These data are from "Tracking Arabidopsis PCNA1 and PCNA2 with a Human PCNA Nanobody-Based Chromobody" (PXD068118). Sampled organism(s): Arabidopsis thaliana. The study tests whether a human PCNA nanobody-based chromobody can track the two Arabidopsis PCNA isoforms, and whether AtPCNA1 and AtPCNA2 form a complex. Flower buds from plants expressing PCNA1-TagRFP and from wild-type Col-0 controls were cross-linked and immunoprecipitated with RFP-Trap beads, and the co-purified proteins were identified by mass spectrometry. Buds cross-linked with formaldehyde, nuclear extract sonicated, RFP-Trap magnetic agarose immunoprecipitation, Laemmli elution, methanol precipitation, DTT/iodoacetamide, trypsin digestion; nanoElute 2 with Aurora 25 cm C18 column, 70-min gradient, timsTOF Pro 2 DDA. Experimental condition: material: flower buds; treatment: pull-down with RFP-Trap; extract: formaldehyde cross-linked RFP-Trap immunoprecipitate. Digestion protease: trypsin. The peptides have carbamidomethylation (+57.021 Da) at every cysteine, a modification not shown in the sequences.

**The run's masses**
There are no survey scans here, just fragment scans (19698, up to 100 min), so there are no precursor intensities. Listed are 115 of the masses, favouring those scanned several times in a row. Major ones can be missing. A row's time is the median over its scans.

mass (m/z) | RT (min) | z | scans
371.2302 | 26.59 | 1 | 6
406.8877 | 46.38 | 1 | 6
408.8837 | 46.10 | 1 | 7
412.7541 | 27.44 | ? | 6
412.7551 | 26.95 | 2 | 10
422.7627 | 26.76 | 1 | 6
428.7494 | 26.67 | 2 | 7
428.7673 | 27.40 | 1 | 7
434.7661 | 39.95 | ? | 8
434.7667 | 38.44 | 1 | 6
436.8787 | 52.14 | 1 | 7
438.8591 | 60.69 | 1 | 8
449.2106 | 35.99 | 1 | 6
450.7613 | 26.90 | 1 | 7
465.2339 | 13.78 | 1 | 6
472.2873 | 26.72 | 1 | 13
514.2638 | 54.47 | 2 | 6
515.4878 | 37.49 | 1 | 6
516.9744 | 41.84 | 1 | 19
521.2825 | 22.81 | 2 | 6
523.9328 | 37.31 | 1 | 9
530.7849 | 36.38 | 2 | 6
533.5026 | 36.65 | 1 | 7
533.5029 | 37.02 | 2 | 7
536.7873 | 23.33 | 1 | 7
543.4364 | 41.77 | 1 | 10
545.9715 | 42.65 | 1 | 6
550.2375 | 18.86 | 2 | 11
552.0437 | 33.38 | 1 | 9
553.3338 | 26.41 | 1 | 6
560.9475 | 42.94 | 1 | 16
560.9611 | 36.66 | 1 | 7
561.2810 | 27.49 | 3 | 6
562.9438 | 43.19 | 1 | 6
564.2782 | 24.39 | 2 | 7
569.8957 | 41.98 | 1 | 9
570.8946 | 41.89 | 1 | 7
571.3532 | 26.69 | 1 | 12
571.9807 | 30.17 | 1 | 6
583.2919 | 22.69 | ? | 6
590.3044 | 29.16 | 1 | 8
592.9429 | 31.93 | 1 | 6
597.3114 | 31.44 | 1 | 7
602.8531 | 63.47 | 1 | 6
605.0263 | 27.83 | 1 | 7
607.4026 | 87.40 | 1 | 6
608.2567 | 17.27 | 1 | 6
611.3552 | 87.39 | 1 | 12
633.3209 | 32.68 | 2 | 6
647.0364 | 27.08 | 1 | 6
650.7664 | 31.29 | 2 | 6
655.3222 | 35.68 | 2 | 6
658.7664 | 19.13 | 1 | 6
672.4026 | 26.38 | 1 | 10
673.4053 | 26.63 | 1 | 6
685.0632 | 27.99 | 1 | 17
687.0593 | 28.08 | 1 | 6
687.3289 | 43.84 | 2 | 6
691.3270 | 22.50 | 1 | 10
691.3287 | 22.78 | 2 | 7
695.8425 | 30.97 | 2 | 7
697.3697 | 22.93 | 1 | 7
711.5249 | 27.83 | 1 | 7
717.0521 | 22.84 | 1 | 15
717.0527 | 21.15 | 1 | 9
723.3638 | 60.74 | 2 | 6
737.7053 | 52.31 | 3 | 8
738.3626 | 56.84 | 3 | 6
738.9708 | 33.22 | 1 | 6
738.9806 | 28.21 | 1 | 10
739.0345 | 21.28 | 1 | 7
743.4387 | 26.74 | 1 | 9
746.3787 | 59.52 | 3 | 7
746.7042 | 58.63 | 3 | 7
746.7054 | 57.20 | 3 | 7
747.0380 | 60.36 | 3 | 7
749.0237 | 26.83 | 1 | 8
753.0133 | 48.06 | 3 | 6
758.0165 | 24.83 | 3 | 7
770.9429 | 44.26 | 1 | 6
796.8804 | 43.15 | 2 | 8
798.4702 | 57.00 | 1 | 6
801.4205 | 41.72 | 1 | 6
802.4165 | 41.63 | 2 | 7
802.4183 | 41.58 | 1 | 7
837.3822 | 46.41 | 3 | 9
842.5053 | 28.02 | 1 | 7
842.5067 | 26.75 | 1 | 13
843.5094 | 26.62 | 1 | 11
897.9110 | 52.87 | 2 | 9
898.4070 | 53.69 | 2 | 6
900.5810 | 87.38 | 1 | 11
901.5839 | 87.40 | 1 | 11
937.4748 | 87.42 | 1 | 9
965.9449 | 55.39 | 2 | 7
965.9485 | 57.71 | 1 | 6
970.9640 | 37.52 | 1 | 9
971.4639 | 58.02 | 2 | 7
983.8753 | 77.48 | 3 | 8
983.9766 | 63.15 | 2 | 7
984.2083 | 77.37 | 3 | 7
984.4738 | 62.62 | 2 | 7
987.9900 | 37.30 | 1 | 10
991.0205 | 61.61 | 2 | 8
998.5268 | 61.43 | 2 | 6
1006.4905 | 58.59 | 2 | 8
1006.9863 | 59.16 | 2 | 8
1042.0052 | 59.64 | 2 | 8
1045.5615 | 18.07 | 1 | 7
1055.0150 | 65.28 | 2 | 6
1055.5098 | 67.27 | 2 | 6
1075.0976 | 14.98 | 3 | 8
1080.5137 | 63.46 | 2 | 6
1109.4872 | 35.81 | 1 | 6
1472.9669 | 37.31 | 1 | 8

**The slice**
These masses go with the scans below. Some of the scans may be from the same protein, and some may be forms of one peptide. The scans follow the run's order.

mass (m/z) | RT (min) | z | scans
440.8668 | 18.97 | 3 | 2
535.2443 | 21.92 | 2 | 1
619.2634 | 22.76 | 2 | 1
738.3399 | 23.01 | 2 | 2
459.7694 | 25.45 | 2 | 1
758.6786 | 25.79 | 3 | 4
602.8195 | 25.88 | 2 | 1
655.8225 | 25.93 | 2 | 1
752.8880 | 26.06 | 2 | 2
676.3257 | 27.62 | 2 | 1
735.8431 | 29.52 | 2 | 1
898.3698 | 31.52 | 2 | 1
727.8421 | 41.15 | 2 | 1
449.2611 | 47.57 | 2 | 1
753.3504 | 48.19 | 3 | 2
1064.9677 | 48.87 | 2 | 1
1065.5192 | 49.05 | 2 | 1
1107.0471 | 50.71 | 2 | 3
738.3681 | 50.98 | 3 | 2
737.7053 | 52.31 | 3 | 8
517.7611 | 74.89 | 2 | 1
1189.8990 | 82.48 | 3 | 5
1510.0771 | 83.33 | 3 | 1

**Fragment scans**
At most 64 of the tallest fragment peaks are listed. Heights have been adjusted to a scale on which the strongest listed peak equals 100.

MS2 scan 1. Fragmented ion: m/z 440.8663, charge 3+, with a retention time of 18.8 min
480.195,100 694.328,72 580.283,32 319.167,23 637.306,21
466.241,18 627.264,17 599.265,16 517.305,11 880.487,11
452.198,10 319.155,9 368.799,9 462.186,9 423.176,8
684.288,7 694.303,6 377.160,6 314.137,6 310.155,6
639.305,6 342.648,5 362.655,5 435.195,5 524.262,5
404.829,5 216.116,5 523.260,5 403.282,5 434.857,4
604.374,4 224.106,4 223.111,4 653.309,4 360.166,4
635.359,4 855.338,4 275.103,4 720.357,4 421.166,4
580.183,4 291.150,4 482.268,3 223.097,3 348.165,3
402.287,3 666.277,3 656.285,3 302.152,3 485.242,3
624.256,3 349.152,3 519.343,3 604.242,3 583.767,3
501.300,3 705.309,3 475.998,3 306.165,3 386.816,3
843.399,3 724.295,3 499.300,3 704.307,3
Peak assignments:
ion	m/z
y7-H2O++	310.155
b8++	314.137
y7++	319.155
y3	319.167
b9++	342.648
internal-GFGS	349.152
b6	423.176
p-H2O+++	434.857
p-NH3+++	435.195
a7	452.198
b7-H2O	462.186
y4	466.241
b7	480.195
y5	523.260
y6	580.283
a8	599.265
b8	627.264
y7	637.306
b9-H2O	666.277
b9	684.288
y8	694.328
b12	855.338
Sequence: HGGGGGGFGGGGFGSR
Estimated probability: 99%
Protein: Keratin, type II cytoskeletal 2 epidermal (KRT2, P35908, Homo sapiens) (or a close relative), a common contaminant

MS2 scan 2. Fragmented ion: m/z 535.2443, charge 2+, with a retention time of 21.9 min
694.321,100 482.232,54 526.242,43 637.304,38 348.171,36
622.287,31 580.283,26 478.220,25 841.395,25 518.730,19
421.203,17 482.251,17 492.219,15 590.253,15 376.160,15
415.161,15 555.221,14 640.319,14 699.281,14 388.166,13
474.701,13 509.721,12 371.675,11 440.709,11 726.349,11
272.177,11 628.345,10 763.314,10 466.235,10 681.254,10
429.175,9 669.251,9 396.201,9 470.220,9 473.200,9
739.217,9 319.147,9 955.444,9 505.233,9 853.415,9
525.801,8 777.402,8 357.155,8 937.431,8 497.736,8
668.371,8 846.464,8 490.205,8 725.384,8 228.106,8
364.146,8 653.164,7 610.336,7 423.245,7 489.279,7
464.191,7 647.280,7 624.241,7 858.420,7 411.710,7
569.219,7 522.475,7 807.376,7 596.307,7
Against scan 1, this peptide measures about 251.10 Da lighter. Recurring here: scan 1's y4, y6, y7 and y8. Moved by the same mass: scan 1's b8 to 376.160 (b5 here).
Peak assignments:
ion	m/z
b5	376.160
y9++	421.203
y10-H2O++	440.709
y4	466.235
y11++	478.220
b7	490.205
y12-H2O++	497.736
p-H2O++	526.242
y6	580.283
y7	637.304
y8	694.321
y9	841.395
y11-H2O	937.431
y11	955.444
Sequence: GGGGFGGGGFGSR
Estimated probability: 99%
Protein: Keratin, type II cytoskeletal 2 epidermal (KRT2, P35908, Homo sapiens) (or a close relative), a common contaminant

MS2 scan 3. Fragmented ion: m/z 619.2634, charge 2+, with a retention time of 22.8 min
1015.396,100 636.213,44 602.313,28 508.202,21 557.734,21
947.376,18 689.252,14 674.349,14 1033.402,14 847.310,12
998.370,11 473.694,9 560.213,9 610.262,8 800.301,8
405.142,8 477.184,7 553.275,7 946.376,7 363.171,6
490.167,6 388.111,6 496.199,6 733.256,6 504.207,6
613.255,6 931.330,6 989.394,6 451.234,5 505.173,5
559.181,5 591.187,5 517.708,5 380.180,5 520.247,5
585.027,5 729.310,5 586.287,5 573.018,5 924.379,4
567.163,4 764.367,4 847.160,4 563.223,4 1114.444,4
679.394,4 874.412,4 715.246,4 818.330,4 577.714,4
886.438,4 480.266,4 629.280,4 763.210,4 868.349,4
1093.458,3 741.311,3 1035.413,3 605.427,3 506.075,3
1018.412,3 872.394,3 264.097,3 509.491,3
Peak assignments:
ion	m/z
b4	405.142
y6	602.313
p-H2O++	610.262
b6	636.213
b7-H2O	715.246
b7	733.256
b8	847.310
b9	946.376
b10-H2O	1015.396
b10	1033.402
b11-H2O	1114.444
Sequence: MSGECAPNVSVS
Estimated probability: 99%
Protein: Keratin, type II cytoskeletal 1 (KRT1, P04264, Homo sapiens) (or a close relative), a common contaminant

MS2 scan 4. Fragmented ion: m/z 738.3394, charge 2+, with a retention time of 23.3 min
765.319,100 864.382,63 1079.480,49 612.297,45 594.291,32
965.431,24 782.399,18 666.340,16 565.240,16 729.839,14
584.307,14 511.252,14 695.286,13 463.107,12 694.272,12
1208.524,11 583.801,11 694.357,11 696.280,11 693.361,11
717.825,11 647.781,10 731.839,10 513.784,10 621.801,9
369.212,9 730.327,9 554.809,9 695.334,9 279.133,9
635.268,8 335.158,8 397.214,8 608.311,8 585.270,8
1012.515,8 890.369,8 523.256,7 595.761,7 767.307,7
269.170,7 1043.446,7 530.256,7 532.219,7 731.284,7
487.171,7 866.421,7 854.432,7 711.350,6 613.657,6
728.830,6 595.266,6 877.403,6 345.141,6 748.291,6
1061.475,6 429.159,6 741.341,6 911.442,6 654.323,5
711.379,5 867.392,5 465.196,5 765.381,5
Peak assignments:
ion	m/z
internal-ENT	345.141
a4	369.212
b4	397.214
b5	511.252
y4	565.240
a6	584.307
b6-H2O	594.291
b6-NH3	595.266
y10-H2O++	595.761
b6	612.297
b7-H2O	693.361
y5	694.272
b7	711.379
p-NH3++	729.839
y6-NH3	748.291
y6	765.319
b8-NH3	765.381
b8	782.399
y7	864.382
b9	911.442
y8	965.431
y9-H2O	1061.475
y9	1079.480
y10	1208.524
Sequence: (+26)-AGLENTVAETECR
Estimated probability: 85%

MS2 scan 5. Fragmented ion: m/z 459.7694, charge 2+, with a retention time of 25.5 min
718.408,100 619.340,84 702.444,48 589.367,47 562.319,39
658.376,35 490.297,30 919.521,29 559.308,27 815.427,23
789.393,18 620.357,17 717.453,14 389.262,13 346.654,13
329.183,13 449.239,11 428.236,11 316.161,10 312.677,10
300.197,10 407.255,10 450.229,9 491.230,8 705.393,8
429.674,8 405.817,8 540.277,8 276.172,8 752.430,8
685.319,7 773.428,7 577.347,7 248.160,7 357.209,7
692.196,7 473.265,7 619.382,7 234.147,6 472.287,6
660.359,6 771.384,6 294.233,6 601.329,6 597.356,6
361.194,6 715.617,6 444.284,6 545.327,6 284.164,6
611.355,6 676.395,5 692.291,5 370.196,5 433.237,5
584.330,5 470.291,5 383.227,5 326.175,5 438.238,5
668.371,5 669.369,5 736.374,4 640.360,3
Peak assignments:
ion	m/z
y2	234.147
b3	300.197
internal-LGGT	329.183
b4	357.209
y5	449.239
b5	470.291
y6	562.319
b7	584.330
y7-H2O	601.329
y7	619.340
y8	718.408
Sequence: SLVGLGGTKS
Estimated probability: 99%
Protein: Keratin, type II cytoskeletal 2 epidermal (KRT2, P35908, Homo sapiens) (or a close relative), a common contaminant

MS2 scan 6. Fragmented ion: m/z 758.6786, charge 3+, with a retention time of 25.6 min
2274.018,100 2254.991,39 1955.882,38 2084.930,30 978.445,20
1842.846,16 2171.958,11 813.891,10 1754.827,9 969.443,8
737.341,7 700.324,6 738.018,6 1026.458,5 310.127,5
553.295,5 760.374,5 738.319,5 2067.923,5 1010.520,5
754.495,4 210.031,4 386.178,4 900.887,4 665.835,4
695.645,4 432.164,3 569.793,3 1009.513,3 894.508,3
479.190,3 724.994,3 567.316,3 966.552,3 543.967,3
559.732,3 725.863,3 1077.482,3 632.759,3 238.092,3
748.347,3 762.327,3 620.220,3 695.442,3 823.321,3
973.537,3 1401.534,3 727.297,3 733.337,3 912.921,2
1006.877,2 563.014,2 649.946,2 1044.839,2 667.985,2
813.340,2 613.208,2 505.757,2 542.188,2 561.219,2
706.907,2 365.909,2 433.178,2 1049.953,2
Peak assignments:
ion	m/z
y4	553.295
y9++	569.793
y11++	700.324
y12-H2O++	748.347
y13++	813.891
y7	894.508
y15-H2O++	912.921
y8	1009.513
y8 isotope	1010.520
y18-H2O++	1077.482
y15	1842.846
y17-NH3	2067.923
y17	2084.930
y18	2171.958
Sequence: TSQNSELNNM(ox)Q(deam)DLVEDYKK at M+1
Estimated probability: 60%
Protein: Keratin, type II cytoskeletal 2 epidermal (KRT2, P35908, Homo sapiens) (or a close relative), a common contaminant, if the peptide is right

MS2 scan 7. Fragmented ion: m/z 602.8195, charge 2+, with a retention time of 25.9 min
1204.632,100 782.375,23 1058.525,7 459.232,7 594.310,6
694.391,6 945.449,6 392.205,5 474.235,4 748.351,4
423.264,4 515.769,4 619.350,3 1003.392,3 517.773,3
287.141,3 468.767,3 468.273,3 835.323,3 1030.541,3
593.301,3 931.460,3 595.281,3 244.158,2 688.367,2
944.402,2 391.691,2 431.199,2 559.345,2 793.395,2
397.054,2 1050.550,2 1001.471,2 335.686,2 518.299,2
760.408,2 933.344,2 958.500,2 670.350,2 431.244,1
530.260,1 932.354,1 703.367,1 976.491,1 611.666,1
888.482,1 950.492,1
Peak assignments:
ion	m/z
b7++	391.691
y3	423.264
y7++	468.273
p-NH3++	594.310
y5	694.391
b7	782.375
b8	945.449
y8	1050.550
b9	1058.525
p	1204.632
Sequence: (+26)-AGDQIRDYIK
Estimated probability: 80%
Protein: Subtilisin-like protease SBT1.4 (SBT1.4, Q9LVJ1), if the peptide is right

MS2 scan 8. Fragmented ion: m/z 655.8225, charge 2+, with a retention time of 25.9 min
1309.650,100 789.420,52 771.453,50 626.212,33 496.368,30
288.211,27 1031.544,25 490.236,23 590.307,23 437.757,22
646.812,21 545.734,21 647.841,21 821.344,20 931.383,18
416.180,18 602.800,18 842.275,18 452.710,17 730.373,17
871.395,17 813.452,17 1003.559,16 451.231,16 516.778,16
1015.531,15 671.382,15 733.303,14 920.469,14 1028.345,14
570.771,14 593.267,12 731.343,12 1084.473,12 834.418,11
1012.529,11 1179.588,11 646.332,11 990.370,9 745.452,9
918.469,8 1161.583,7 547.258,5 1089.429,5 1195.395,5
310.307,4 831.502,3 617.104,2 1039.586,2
Peak assignments: no assignments
Sequence: not identified

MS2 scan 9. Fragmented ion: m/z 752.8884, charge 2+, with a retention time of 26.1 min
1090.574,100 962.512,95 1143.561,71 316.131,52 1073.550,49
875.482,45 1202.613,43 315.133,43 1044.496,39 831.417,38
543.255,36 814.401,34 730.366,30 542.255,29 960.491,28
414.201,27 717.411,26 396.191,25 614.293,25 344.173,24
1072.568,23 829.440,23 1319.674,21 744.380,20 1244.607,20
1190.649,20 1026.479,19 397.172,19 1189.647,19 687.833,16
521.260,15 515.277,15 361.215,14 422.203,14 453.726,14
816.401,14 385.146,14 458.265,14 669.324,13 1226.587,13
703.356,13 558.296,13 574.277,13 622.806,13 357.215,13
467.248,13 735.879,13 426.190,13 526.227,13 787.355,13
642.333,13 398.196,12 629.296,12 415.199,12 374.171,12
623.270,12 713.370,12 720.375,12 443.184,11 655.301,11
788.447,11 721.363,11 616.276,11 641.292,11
Peak assignments: no assignments
Sequence: unidentified

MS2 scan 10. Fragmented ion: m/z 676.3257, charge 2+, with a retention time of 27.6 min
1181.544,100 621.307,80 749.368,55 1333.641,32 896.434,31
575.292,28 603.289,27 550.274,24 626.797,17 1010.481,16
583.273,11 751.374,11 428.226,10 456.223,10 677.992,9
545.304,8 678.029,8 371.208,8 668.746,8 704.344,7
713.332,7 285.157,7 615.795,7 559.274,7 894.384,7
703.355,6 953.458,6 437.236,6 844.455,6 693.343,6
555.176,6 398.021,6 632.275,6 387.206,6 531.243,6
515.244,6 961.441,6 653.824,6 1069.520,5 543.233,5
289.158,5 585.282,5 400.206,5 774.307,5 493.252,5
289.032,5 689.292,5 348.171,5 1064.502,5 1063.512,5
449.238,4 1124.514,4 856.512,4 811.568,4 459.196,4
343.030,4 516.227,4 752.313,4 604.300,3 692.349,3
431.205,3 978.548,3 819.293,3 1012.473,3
Peak assignments:
ion	m/z
b4	285.157
y3	289.158
a7	428.226
b7	456.223
y5	493.252
y6	550.274
a8	575.292
b8-H2O	585.282
b8	603.289
y7	621.307
y16++	626.797
y8	692.349
b10-H2O	713.332
y9	749.368
y10	896.434
y11	953.458
y12	1010.481
b14	1063.512
y14	1124.514
y15	1181.544
Sequence: VAGGGGGFGAAGGFGGR
Estimated probability: 99%
Protein: Keratin, type II cytoskeletal 2 epidermal (KRT2, P35908, Homo sapiens) (or a close relative), a common contaminant

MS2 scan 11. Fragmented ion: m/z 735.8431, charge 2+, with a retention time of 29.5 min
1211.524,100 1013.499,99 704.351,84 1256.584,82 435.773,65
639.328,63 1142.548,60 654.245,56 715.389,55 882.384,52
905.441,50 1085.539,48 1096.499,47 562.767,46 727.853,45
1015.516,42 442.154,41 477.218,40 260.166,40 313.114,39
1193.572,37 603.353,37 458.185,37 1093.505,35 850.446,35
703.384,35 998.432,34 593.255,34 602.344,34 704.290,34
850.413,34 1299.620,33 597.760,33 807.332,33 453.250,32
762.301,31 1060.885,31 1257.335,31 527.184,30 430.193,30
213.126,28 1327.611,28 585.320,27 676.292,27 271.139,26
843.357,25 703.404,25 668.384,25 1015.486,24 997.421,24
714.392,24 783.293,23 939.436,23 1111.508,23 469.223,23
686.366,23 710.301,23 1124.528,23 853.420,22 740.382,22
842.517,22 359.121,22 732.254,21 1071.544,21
Peak assignments:
ion	m/z
a5	430.193
b5	458.185
y10-NH3++	562.767
y5-NH3	585.320
b11-NH3++	597.760
y5	602.344
y6-NH3	686.366
y6	703.404
b7-CH4SO	704.290
y7	850.446
b9	997.421
y8	1013.499
b10	1096.499
y10-NH3	1124.528
b11	1211.524
y11	1256.584
Sequence: DVDGAYM(ox)TKVDLQ
Estimated probability: 99%
Protein: Keratin, type II cytoskeletal 1 (KRT1, P04264, Homo sapiens) (or a close relative), a common contaminant

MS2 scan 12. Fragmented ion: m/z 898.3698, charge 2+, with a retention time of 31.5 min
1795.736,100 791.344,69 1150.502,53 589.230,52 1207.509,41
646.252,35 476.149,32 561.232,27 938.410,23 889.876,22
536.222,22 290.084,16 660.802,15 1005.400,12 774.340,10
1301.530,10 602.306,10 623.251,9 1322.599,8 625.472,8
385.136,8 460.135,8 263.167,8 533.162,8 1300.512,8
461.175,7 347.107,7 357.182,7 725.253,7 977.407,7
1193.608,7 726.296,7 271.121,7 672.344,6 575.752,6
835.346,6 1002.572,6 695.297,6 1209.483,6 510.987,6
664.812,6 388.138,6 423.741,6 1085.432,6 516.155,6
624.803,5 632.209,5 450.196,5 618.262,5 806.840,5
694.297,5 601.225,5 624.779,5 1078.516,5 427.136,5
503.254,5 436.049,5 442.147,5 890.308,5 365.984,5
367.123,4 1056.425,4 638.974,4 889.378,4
Peak assignments:
ion	m/z
b3	347.107
b4	476.149
y4	536.222
a5	561.232
y10++	575.752
b5	589.230
y5	623.251
b6	646.252
y12++	660.802
y6	694.297
y7	791.344
p-H2O++	889.378
p-NH3++	889.876
y8	938.410
a9	977.407
b9	1005.400
y10	1150.502
y11	1207.509
p	1795.736
Sequence: GECEIGPDFPASSCNR
Estimated probability: 99%
Protein: Subtilisin-like protease SBT1.4 (SBT1.4, Q9LVJ1)

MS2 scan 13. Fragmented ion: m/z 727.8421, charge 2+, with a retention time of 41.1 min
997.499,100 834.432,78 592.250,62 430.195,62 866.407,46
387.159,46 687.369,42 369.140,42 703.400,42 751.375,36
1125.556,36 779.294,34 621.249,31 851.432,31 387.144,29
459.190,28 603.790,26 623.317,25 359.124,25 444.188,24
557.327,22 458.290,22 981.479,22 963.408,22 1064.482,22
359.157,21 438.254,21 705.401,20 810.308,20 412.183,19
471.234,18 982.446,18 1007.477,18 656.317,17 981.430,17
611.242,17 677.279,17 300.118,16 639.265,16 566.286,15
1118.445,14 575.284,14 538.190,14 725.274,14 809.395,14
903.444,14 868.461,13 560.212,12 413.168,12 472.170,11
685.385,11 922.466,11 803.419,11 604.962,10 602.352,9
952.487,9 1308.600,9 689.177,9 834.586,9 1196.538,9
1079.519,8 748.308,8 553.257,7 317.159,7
Compared with scan 11, this peptide measures about 16.00 Da lighter. Recurring here: that scan's y5 and y6. Shifted by that mass: that scan's b9 to 981.430, y7 to 834.432, y8 to 997.499.
Peak assignments:
ion	m/z
a4	359.157
b4-H2O	369.140
b4	387.144
y5	602.352
b6	621.249
y6-H2O	685.385
y6	703.400
y7	834.432
b9-H2O	963.408
b9	981.430
y8	997.499
y10	1125.556
b12	1308.600
Sequence: DVDGAYMTKVDLQ
Estimated probability: 99%
Protein: Keratin, type II cytoskeletal 1 (KRT1, P04264, Homo sapiens) (or a close relative), a common contaminant

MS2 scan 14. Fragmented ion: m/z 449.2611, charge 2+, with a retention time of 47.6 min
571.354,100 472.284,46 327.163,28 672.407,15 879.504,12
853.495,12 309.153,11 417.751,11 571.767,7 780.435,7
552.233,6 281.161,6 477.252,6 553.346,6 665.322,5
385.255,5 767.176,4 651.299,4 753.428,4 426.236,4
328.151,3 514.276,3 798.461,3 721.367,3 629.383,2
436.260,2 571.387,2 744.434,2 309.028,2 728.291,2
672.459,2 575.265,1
Peak assignments:
ion	m/z
b4-H2O	309.153
b4	327.163
y3	385.255
b5	426.236
y4	472.284
y5-H2O	553.346
y5	571.354
Sequence: AAPSVSPLR
Estimated probability: 80%
Protein: RING-type E3 ubiquitin transferase (AN1_LOCUS19926, A0A654FUG6), if the peptide is right

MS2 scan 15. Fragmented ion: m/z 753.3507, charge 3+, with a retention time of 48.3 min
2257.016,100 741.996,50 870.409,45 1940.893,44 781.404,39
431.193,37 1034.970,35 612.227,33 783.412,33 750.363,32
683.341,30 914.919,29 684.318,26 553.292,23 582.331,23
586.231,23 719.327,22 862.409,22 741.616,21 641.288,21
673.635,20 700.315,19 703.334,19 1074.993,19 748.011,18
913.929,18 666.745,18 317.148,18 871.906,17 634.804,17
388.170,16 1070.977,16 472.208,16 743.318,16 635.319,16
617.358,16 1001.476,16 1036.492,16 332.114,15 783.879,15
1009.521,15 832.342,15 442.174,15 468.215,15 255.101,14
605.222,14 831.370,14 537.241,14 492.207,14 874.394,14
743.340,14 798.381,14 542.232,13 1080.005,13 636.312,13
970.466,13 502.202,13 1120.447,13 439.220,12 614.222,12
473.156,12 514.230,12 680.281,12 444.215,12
Peak assignments:
ion	m/z
b3	317.148
b4	431.193
y4	553.292
y10++	634.804
y18+++	719.327
b7-NH3	743.318
y6	781.404
y14++	870.409
b8	874.394
y15++	913.929
y8	1009.521
y17++	1034.970
b10	1120.447
y16	1940.893
p	2257.016
Sequence: TSQNSELNN(deam)MQDLVEDYKK at M+1
Estimated probability: 70%
Protein: Keratin, type II cytoskeletal 2 epidermal (KRT2, P35908, Homo sapiens) (or a close relative), a common contaminant, if the peptide is right

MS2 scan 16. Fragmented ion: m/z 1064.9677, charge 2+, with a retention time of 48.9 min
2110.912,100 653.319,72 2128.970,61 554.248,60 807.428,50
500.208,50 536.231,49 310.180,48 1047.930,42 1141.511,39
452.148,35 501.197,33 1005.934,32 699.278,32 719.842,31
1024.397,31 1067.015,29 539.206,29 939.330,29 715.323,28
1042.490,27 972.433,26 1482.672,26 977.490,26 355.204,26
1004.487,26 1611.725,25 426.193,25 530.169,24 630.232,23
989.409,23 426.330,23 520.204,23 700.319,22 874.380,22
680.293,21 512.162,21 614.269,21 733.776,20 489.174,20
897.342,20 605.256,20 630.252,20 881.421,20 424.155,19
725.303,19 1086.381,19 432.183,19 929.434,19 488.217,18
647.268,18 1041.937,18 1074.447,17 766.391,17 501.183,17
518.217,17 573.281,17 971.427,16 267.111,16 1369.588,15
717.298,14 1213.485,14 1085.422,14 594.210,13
Peak assignments:
ion	m/z
y2	310.180
internal-NNMQ(deam)	489.174
b5-H2O	500.208
b5-NH3	501.197
b5	518.217
y4-H2O	536.231
y4	554.248
b6-NH3	630.232
b6	647.268
y5	653.319
y6	766.391
b8	874.380
y7	881.421
y17-NH3++	1005.934
y9	1141.511
y11	1369.588
y12	1482.672
y13	1611.725
Sequence: TSQNSELNNMQ(deam)DLVEDYK
Estimated probability: 70%
Close rivals: TSQNSELNN(deam)MQDLVEDYK (20%); TSQNSELN(deam)NMQDLVEDYK (10%)
Protein: Keratin, type II cytoskeletal 2 epidermal (KRT2, P35908, Homo sapiens) (or a close relative), a common contaminant

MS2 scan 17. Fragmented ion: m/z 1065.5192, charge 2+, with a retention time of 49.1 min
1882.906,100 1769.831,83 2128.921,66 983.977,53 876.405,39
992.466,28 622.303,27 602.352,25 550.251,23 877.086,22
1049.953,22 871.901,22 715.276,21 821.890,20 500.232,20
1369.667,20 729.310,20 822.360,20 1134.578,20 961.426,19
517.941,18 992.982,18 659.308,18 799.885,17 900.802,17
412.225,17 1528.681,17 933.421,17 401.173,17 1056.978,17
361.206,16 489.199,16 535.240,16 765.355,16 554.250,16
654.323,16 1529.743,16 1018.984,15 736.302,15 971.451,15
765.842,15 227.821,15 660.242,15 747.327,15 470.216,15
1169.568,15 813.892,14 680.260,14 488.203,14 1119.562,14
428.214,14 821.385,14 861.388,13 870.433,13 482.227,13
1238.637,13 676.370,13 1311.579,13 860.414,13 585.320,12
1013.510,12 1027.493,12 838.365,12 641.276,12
Peak assignments:
ion	m/z
y4	361.206
b4	401.173
b5	488.203
internal-EELQ	500.232
internal-YEEL	535.240
internal-KYEE	550.251
y6-NH3	585.320
y6	602.352
b14++	821.385
b14++ isotope	821.890
b15-H2O++	876.405
b9-H2O	961.426
b17-NH3++	983.977
b17++	992.466
b18-H2O++	1018.984
y10-NH3	1134.578
y11	1238.637
b13	1528.681
y13	1529.743
b15	1769.831
b16	1882.906
Sequence: AEAESLYQSKYEELQITAG
Estimated probability: 99%
Protein: Keratin, type II cytoskeletal 1 (KRT1, P04264, Homo sapiens) (or a close relative), a common contaminant

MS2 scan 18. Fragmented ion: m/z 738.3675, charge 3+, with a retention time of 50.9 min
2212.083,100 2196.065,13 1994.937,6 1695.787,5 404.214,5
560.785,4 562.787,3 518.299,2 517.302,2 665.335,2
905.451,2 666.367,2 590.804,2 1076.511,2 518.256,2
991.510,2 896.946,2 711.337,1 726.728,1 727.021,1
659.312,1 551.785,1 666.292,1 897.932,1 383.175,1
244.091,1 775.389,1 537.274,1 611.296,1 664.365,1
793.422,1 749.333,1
Peak assignments:
ion	m/z
y4	404.214
y5	517.302
y9++	518.256
y11++	611.296
y12-NH3++	659.312
y6	664.365
b6	665.335
b13++	711.337
y7-NH3	775.389
b16-NH3++	896.946
b16++	905.451
Sequence: LGEHN(deam)IDVLEGNEQFIN(deam)AAK
Estimated probability: 55%
Close rivals: LGEHNIDVLEGNEQFIN(deam)AAK at M+1 (20%)
Protein: Trypsin (P00761, Sus scrofa), a common contaminant, if the peptide is right

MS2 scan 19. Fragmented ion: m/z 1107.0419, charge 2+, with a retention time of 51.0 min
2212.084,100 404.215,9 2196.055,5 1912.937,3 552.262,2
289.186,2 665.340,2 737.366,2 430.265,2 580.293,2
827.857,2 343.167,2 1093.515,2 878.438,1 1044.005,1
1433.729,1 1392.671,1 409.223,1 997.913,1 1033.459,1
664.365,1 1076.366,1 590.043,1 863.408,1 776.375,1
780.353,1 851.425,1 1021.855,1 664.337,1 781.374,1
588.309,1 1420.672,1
Peak assignments:
ion	m/z
y3	289.186
y4	404.215
b11-H2O++	580.293
b6	664.337
y6	664.365
b6 isotope	665.340
b8	878.438
a13	1392.671
b13	1420.672
y13	1433.729
y17	1912.937
p	2212.084
Sequence: LGEHNIDVLEGNEQFIN(deam)AAK at M+1
Estimated probability: 80%
Close rivals: LGEHNIDVLEGNEQ(deam)FIN(deam)AAK (5%)
Protein: Trypsin (P00761, Sus scrofa), a common contaminant

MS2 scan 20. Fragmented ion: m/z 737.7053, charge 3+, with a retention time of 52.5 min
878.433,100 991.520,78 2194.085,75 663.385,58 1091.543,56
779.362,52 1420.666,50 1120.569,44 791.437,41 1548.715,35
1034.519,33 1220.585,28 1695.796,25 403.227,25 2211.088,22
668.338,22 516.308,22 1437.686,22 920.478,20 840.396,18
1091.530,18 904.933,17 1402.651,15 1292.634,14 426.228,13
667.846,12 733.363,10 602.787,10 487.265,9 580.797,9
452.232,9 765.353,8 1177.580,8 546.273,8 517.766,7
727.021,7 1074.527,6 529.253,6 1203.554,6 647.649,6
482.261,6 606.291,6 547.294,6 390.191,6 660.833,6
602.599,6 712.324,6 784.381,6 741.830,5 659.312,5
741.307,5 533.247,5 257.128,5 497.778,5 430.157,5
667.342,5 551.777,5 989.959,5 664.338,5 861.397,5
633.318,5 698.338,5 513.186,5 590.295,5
Peak assignments:
ion	m/z
b7++	390.191
y4	403.227
internal-EGNE	430.157
y8-NH3++	452.232
b9-H2O++	487.265
y5	516.308
y9++	517.766
b5-H2O	533.247
y10++	546.273
b10-H2O++	551.777
y6	663.385
b6	664.338
y12++	667.342
b7	779.362
y7	791.437
b8-NH3	861.397
b8	878.433
b16++	904.933
y8	920.478
b9	991.520
y9	1034.519
y10-NH3	1074.527
y10	1091.543
b10	1120.569
b11	1177.580
y11-NH3	1203.554
y11	1220.585
b13-H2O	1402.651
b13	1420.666
b14	1548.715
b15	1695.796
p	2211.088
Sequence: LGEHNIDVLEGNEQFINAAK
Estimated probability: 99%
Protein: Trypsin (P00761, Sus scrofa), a common contaminant

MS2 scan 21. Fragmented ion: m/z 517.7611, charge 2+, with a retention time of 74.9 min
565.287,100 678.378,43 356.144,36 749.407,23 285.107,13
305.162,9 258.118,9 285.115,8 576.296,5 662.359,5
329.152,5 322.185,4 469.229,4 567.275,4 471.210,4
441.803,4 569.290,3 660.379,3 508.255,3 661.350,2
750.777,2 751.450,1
Peak assignments: no assignments
Sequence: unknown

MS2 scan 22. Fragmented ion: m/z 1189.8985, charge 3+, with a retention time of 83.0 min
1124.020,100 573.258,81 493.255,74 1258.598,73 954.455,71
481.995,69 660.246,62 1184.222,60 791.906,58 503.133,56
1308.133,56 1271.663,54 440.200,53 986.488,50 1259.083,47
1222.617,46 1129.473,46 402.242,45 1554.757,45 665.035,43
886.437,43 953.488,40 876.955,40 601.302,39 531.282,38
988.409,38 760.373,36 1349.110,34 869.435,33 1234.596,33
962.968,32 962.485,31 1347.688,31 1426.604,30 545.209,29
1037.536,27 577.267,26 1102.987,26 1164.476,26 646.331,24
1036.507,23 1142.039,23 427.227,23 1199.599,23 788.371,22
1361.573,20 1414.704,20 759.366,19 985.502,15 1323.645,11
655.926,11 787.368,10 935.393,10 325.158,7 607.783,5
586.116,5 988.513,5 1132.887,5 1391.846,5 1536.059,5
Peak assignments:
ion	m/z
y3	402.242
b4	427.227
y4	531.282
y6	760.373
b7	787.368
b8	886.437
b9	985.502
y8	1036.507
p-NH3+++	1184.222
b11	1199.599
y20++	1234.596
y10	1323.645
b13	1414.704
Sequence: TPEVTCVVVDVSQDDPEVQFTWYINN(deam)EQVR
Estimated probability: 40%
Close rivals: TPEVTCVVVDVSQDDPEVQFTWYIN(deam)NEQVR (40%); TPEVTCVVVDVSQDDPEVQFTWYINNEQ(deam)VR (5%)

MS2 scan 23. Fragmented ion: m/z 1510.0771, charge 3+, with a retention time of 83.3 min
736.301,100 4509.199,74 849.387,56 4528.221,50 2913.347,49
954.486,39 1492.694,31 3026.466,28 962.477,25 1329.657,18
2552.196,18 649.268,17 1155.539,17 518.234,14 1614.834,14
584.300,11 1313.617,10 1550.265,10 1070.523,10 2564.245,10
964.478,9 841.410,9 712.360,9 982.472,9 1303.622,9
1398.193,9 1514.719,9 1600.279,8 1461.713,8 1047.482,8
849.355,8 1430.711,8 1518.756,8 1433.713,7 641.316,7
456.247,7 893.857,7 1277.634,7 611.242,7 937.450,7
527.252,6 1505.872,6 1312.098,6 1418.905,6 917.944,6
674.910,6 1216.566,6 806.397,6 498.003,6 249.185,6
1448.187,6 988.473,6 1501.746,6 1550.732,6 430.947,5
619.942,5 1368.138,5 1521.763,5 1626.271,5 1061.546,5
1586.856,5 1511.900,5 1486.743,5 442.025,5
Peak assignments:
ion	m/z
b4	456.247
y4	518.234
b5	584.300
y5	649.268
b6	712.360
y6	736.301
b7	841.410
y7	849.387
y16++	917.944
b8-NH3	937.450
b8	954.486
y8	962.477
y18++	1047.482
y9	1061.546
b10	1216.566
b11	1329.657
b12	1430.711
y25-H2O++	1448.187
y13	1492.694
b13	1501.746
b14	1614.834
y25	2913.347
y26	3026.466
Sequence: LDNLQQEIDFLTALYQAELSQMQTQISETNVILSMDNNR at M+1
Estimated probability: 35%
Close rivals: LDNLQQEIDFLTALYQAELSQMQ(deam)TQISETNVILSMDNNR (25%); LDNLQQEIDFLTALYQAELSQMQTQ(deam)ISETNVILSMDNNR (15%); LDNLQQEIDFLTALYQAELSQ(deam)MQTQISETNVILSMDNNR (10%)
Protein: Keratin, type II cytoskeletal 1 (KRT1, P04264, Homo sapiens) (or a close relative), a common contaminant

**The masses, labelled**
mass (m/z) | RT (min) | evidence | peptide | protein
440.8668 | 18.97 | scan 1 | HGGGGGGFGGGGFGSR | KRT2 of Homo sapiens (or a close relative), a contaminant
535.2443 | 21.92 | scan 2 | GGGGFGGGGFGSR | KRT2 of Homo sapiens (or a close relative), a contaminant
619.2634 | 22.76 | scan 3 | MSGECAPNVSVS | KRT1 of Homo sapiens (or a close relative), a contaminant
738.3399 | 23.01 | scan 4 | (+26)-AGLENTVAETECR | -
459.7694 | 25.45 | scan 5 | SLVGLGGTKS | KRT2 of Homo sapiens (or a close relative), a contaminant
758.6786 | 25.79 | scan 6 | TSQNSELNNM(ox)Q(deam)DLVEDYKK at M+1 (uncertain) | KRT2 of Homo sapiens (or a close relative), a contaminant, if the peptide is right
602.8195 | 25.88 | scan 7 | (+26)-AGDQIRDYIK (uncertain) | SBT1.4, if the peptide is right
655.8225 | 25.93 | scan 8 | unassigned | -
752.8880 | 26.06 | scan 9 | unassigned | -
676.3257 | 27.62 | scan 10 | VAGGGGGFGAAGGFGGR | KRT2 of Homo sapiens (or a close relative), a contaminant
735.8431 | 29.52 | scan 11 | DVDGAYM(ox)TKVDLQ | KRT1 of Homo sapiens (or a close relative), a contaminant
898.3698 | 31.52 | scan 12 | GECEIGPDFPASSCNR | SBT1.4
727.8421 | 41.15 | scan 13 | DVDGAYMTKVDLQ | KRT1 of Homo sapiens (or a close relative), a contaminant
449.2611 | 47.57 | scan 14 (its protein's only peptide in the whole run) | AAPSVSPLR (uncertain) | RING-type E3 ubiquitin transferase (A0A654FUG6), if the peptide is right (rests on one peptide)
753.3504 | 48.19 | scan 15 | TSQNSELNN(deam)MQDLVEDYKK at M+1 (uncertain) | KRT2 of Homo sapiens (or a close relative), a contaminant, if the peptide is right
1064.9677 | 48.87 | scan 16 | TSQNSELNNMQ(deam)DLVEDYK (site uncertain) | KRT2 of Homo sapiens (or a close relative), a contaminant
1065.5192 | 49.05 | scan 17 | AEAESLYQSKYEELQITAG | KRT1 of Homo sapiens (or a close relative), a contaminant
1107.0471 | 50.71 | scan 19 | LGEHNIDVLEGNEQFIN(deam)AAK at M+1 (uncertain) | Trypsin (P00761) of Sus scrofa, a contaminant
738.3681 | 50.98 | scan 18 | LGEHN(deam)IDVLEGNEQFIN(deam)AAK (uncertain) | Trypsin (P00761) of Sus scrofa, a contaminant, if the peptide is right
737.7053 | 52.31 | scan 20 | LGEHNIDVLEGNEQFINAAK | Trypsin (P00761) of Sus scrofa, a contaminant
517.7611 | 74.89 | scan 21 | unassigned | -
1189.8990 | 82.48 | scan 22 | TPEVTCVVVDVSQDDPEVQFTWYINN(deam)EQVR (site uncertain) | -
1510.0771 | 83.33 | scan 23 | LDNLQQEIDFLTALYQAELSQMQTQISETNVILSMDNNR at M+1 (modification uncertain) | KRT1 of Homo sapiens (or a close relative), a contaminant

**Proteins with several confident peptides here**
- Scans 1, 2, 5, 10 and 16: 5 peptides of Keratin, type II cytoskeletal 2 epidermal (KRT2, P35908, Homo sapiens), a common contaminant. These scans cover residues 46-71, 76-92 and 248-265 of its 639 residues. Scans 6 and 15 may belong here too.
- Scans 3, 11, 13, 17 and 23: 4 peptides of Keratin, type II cytoskeletal 1 (KRT1, P04264, Homo sapiens), a common contaminant. These scans cover residues 290-302, 305-343, 367-385 and 493-504 of its 644 residues.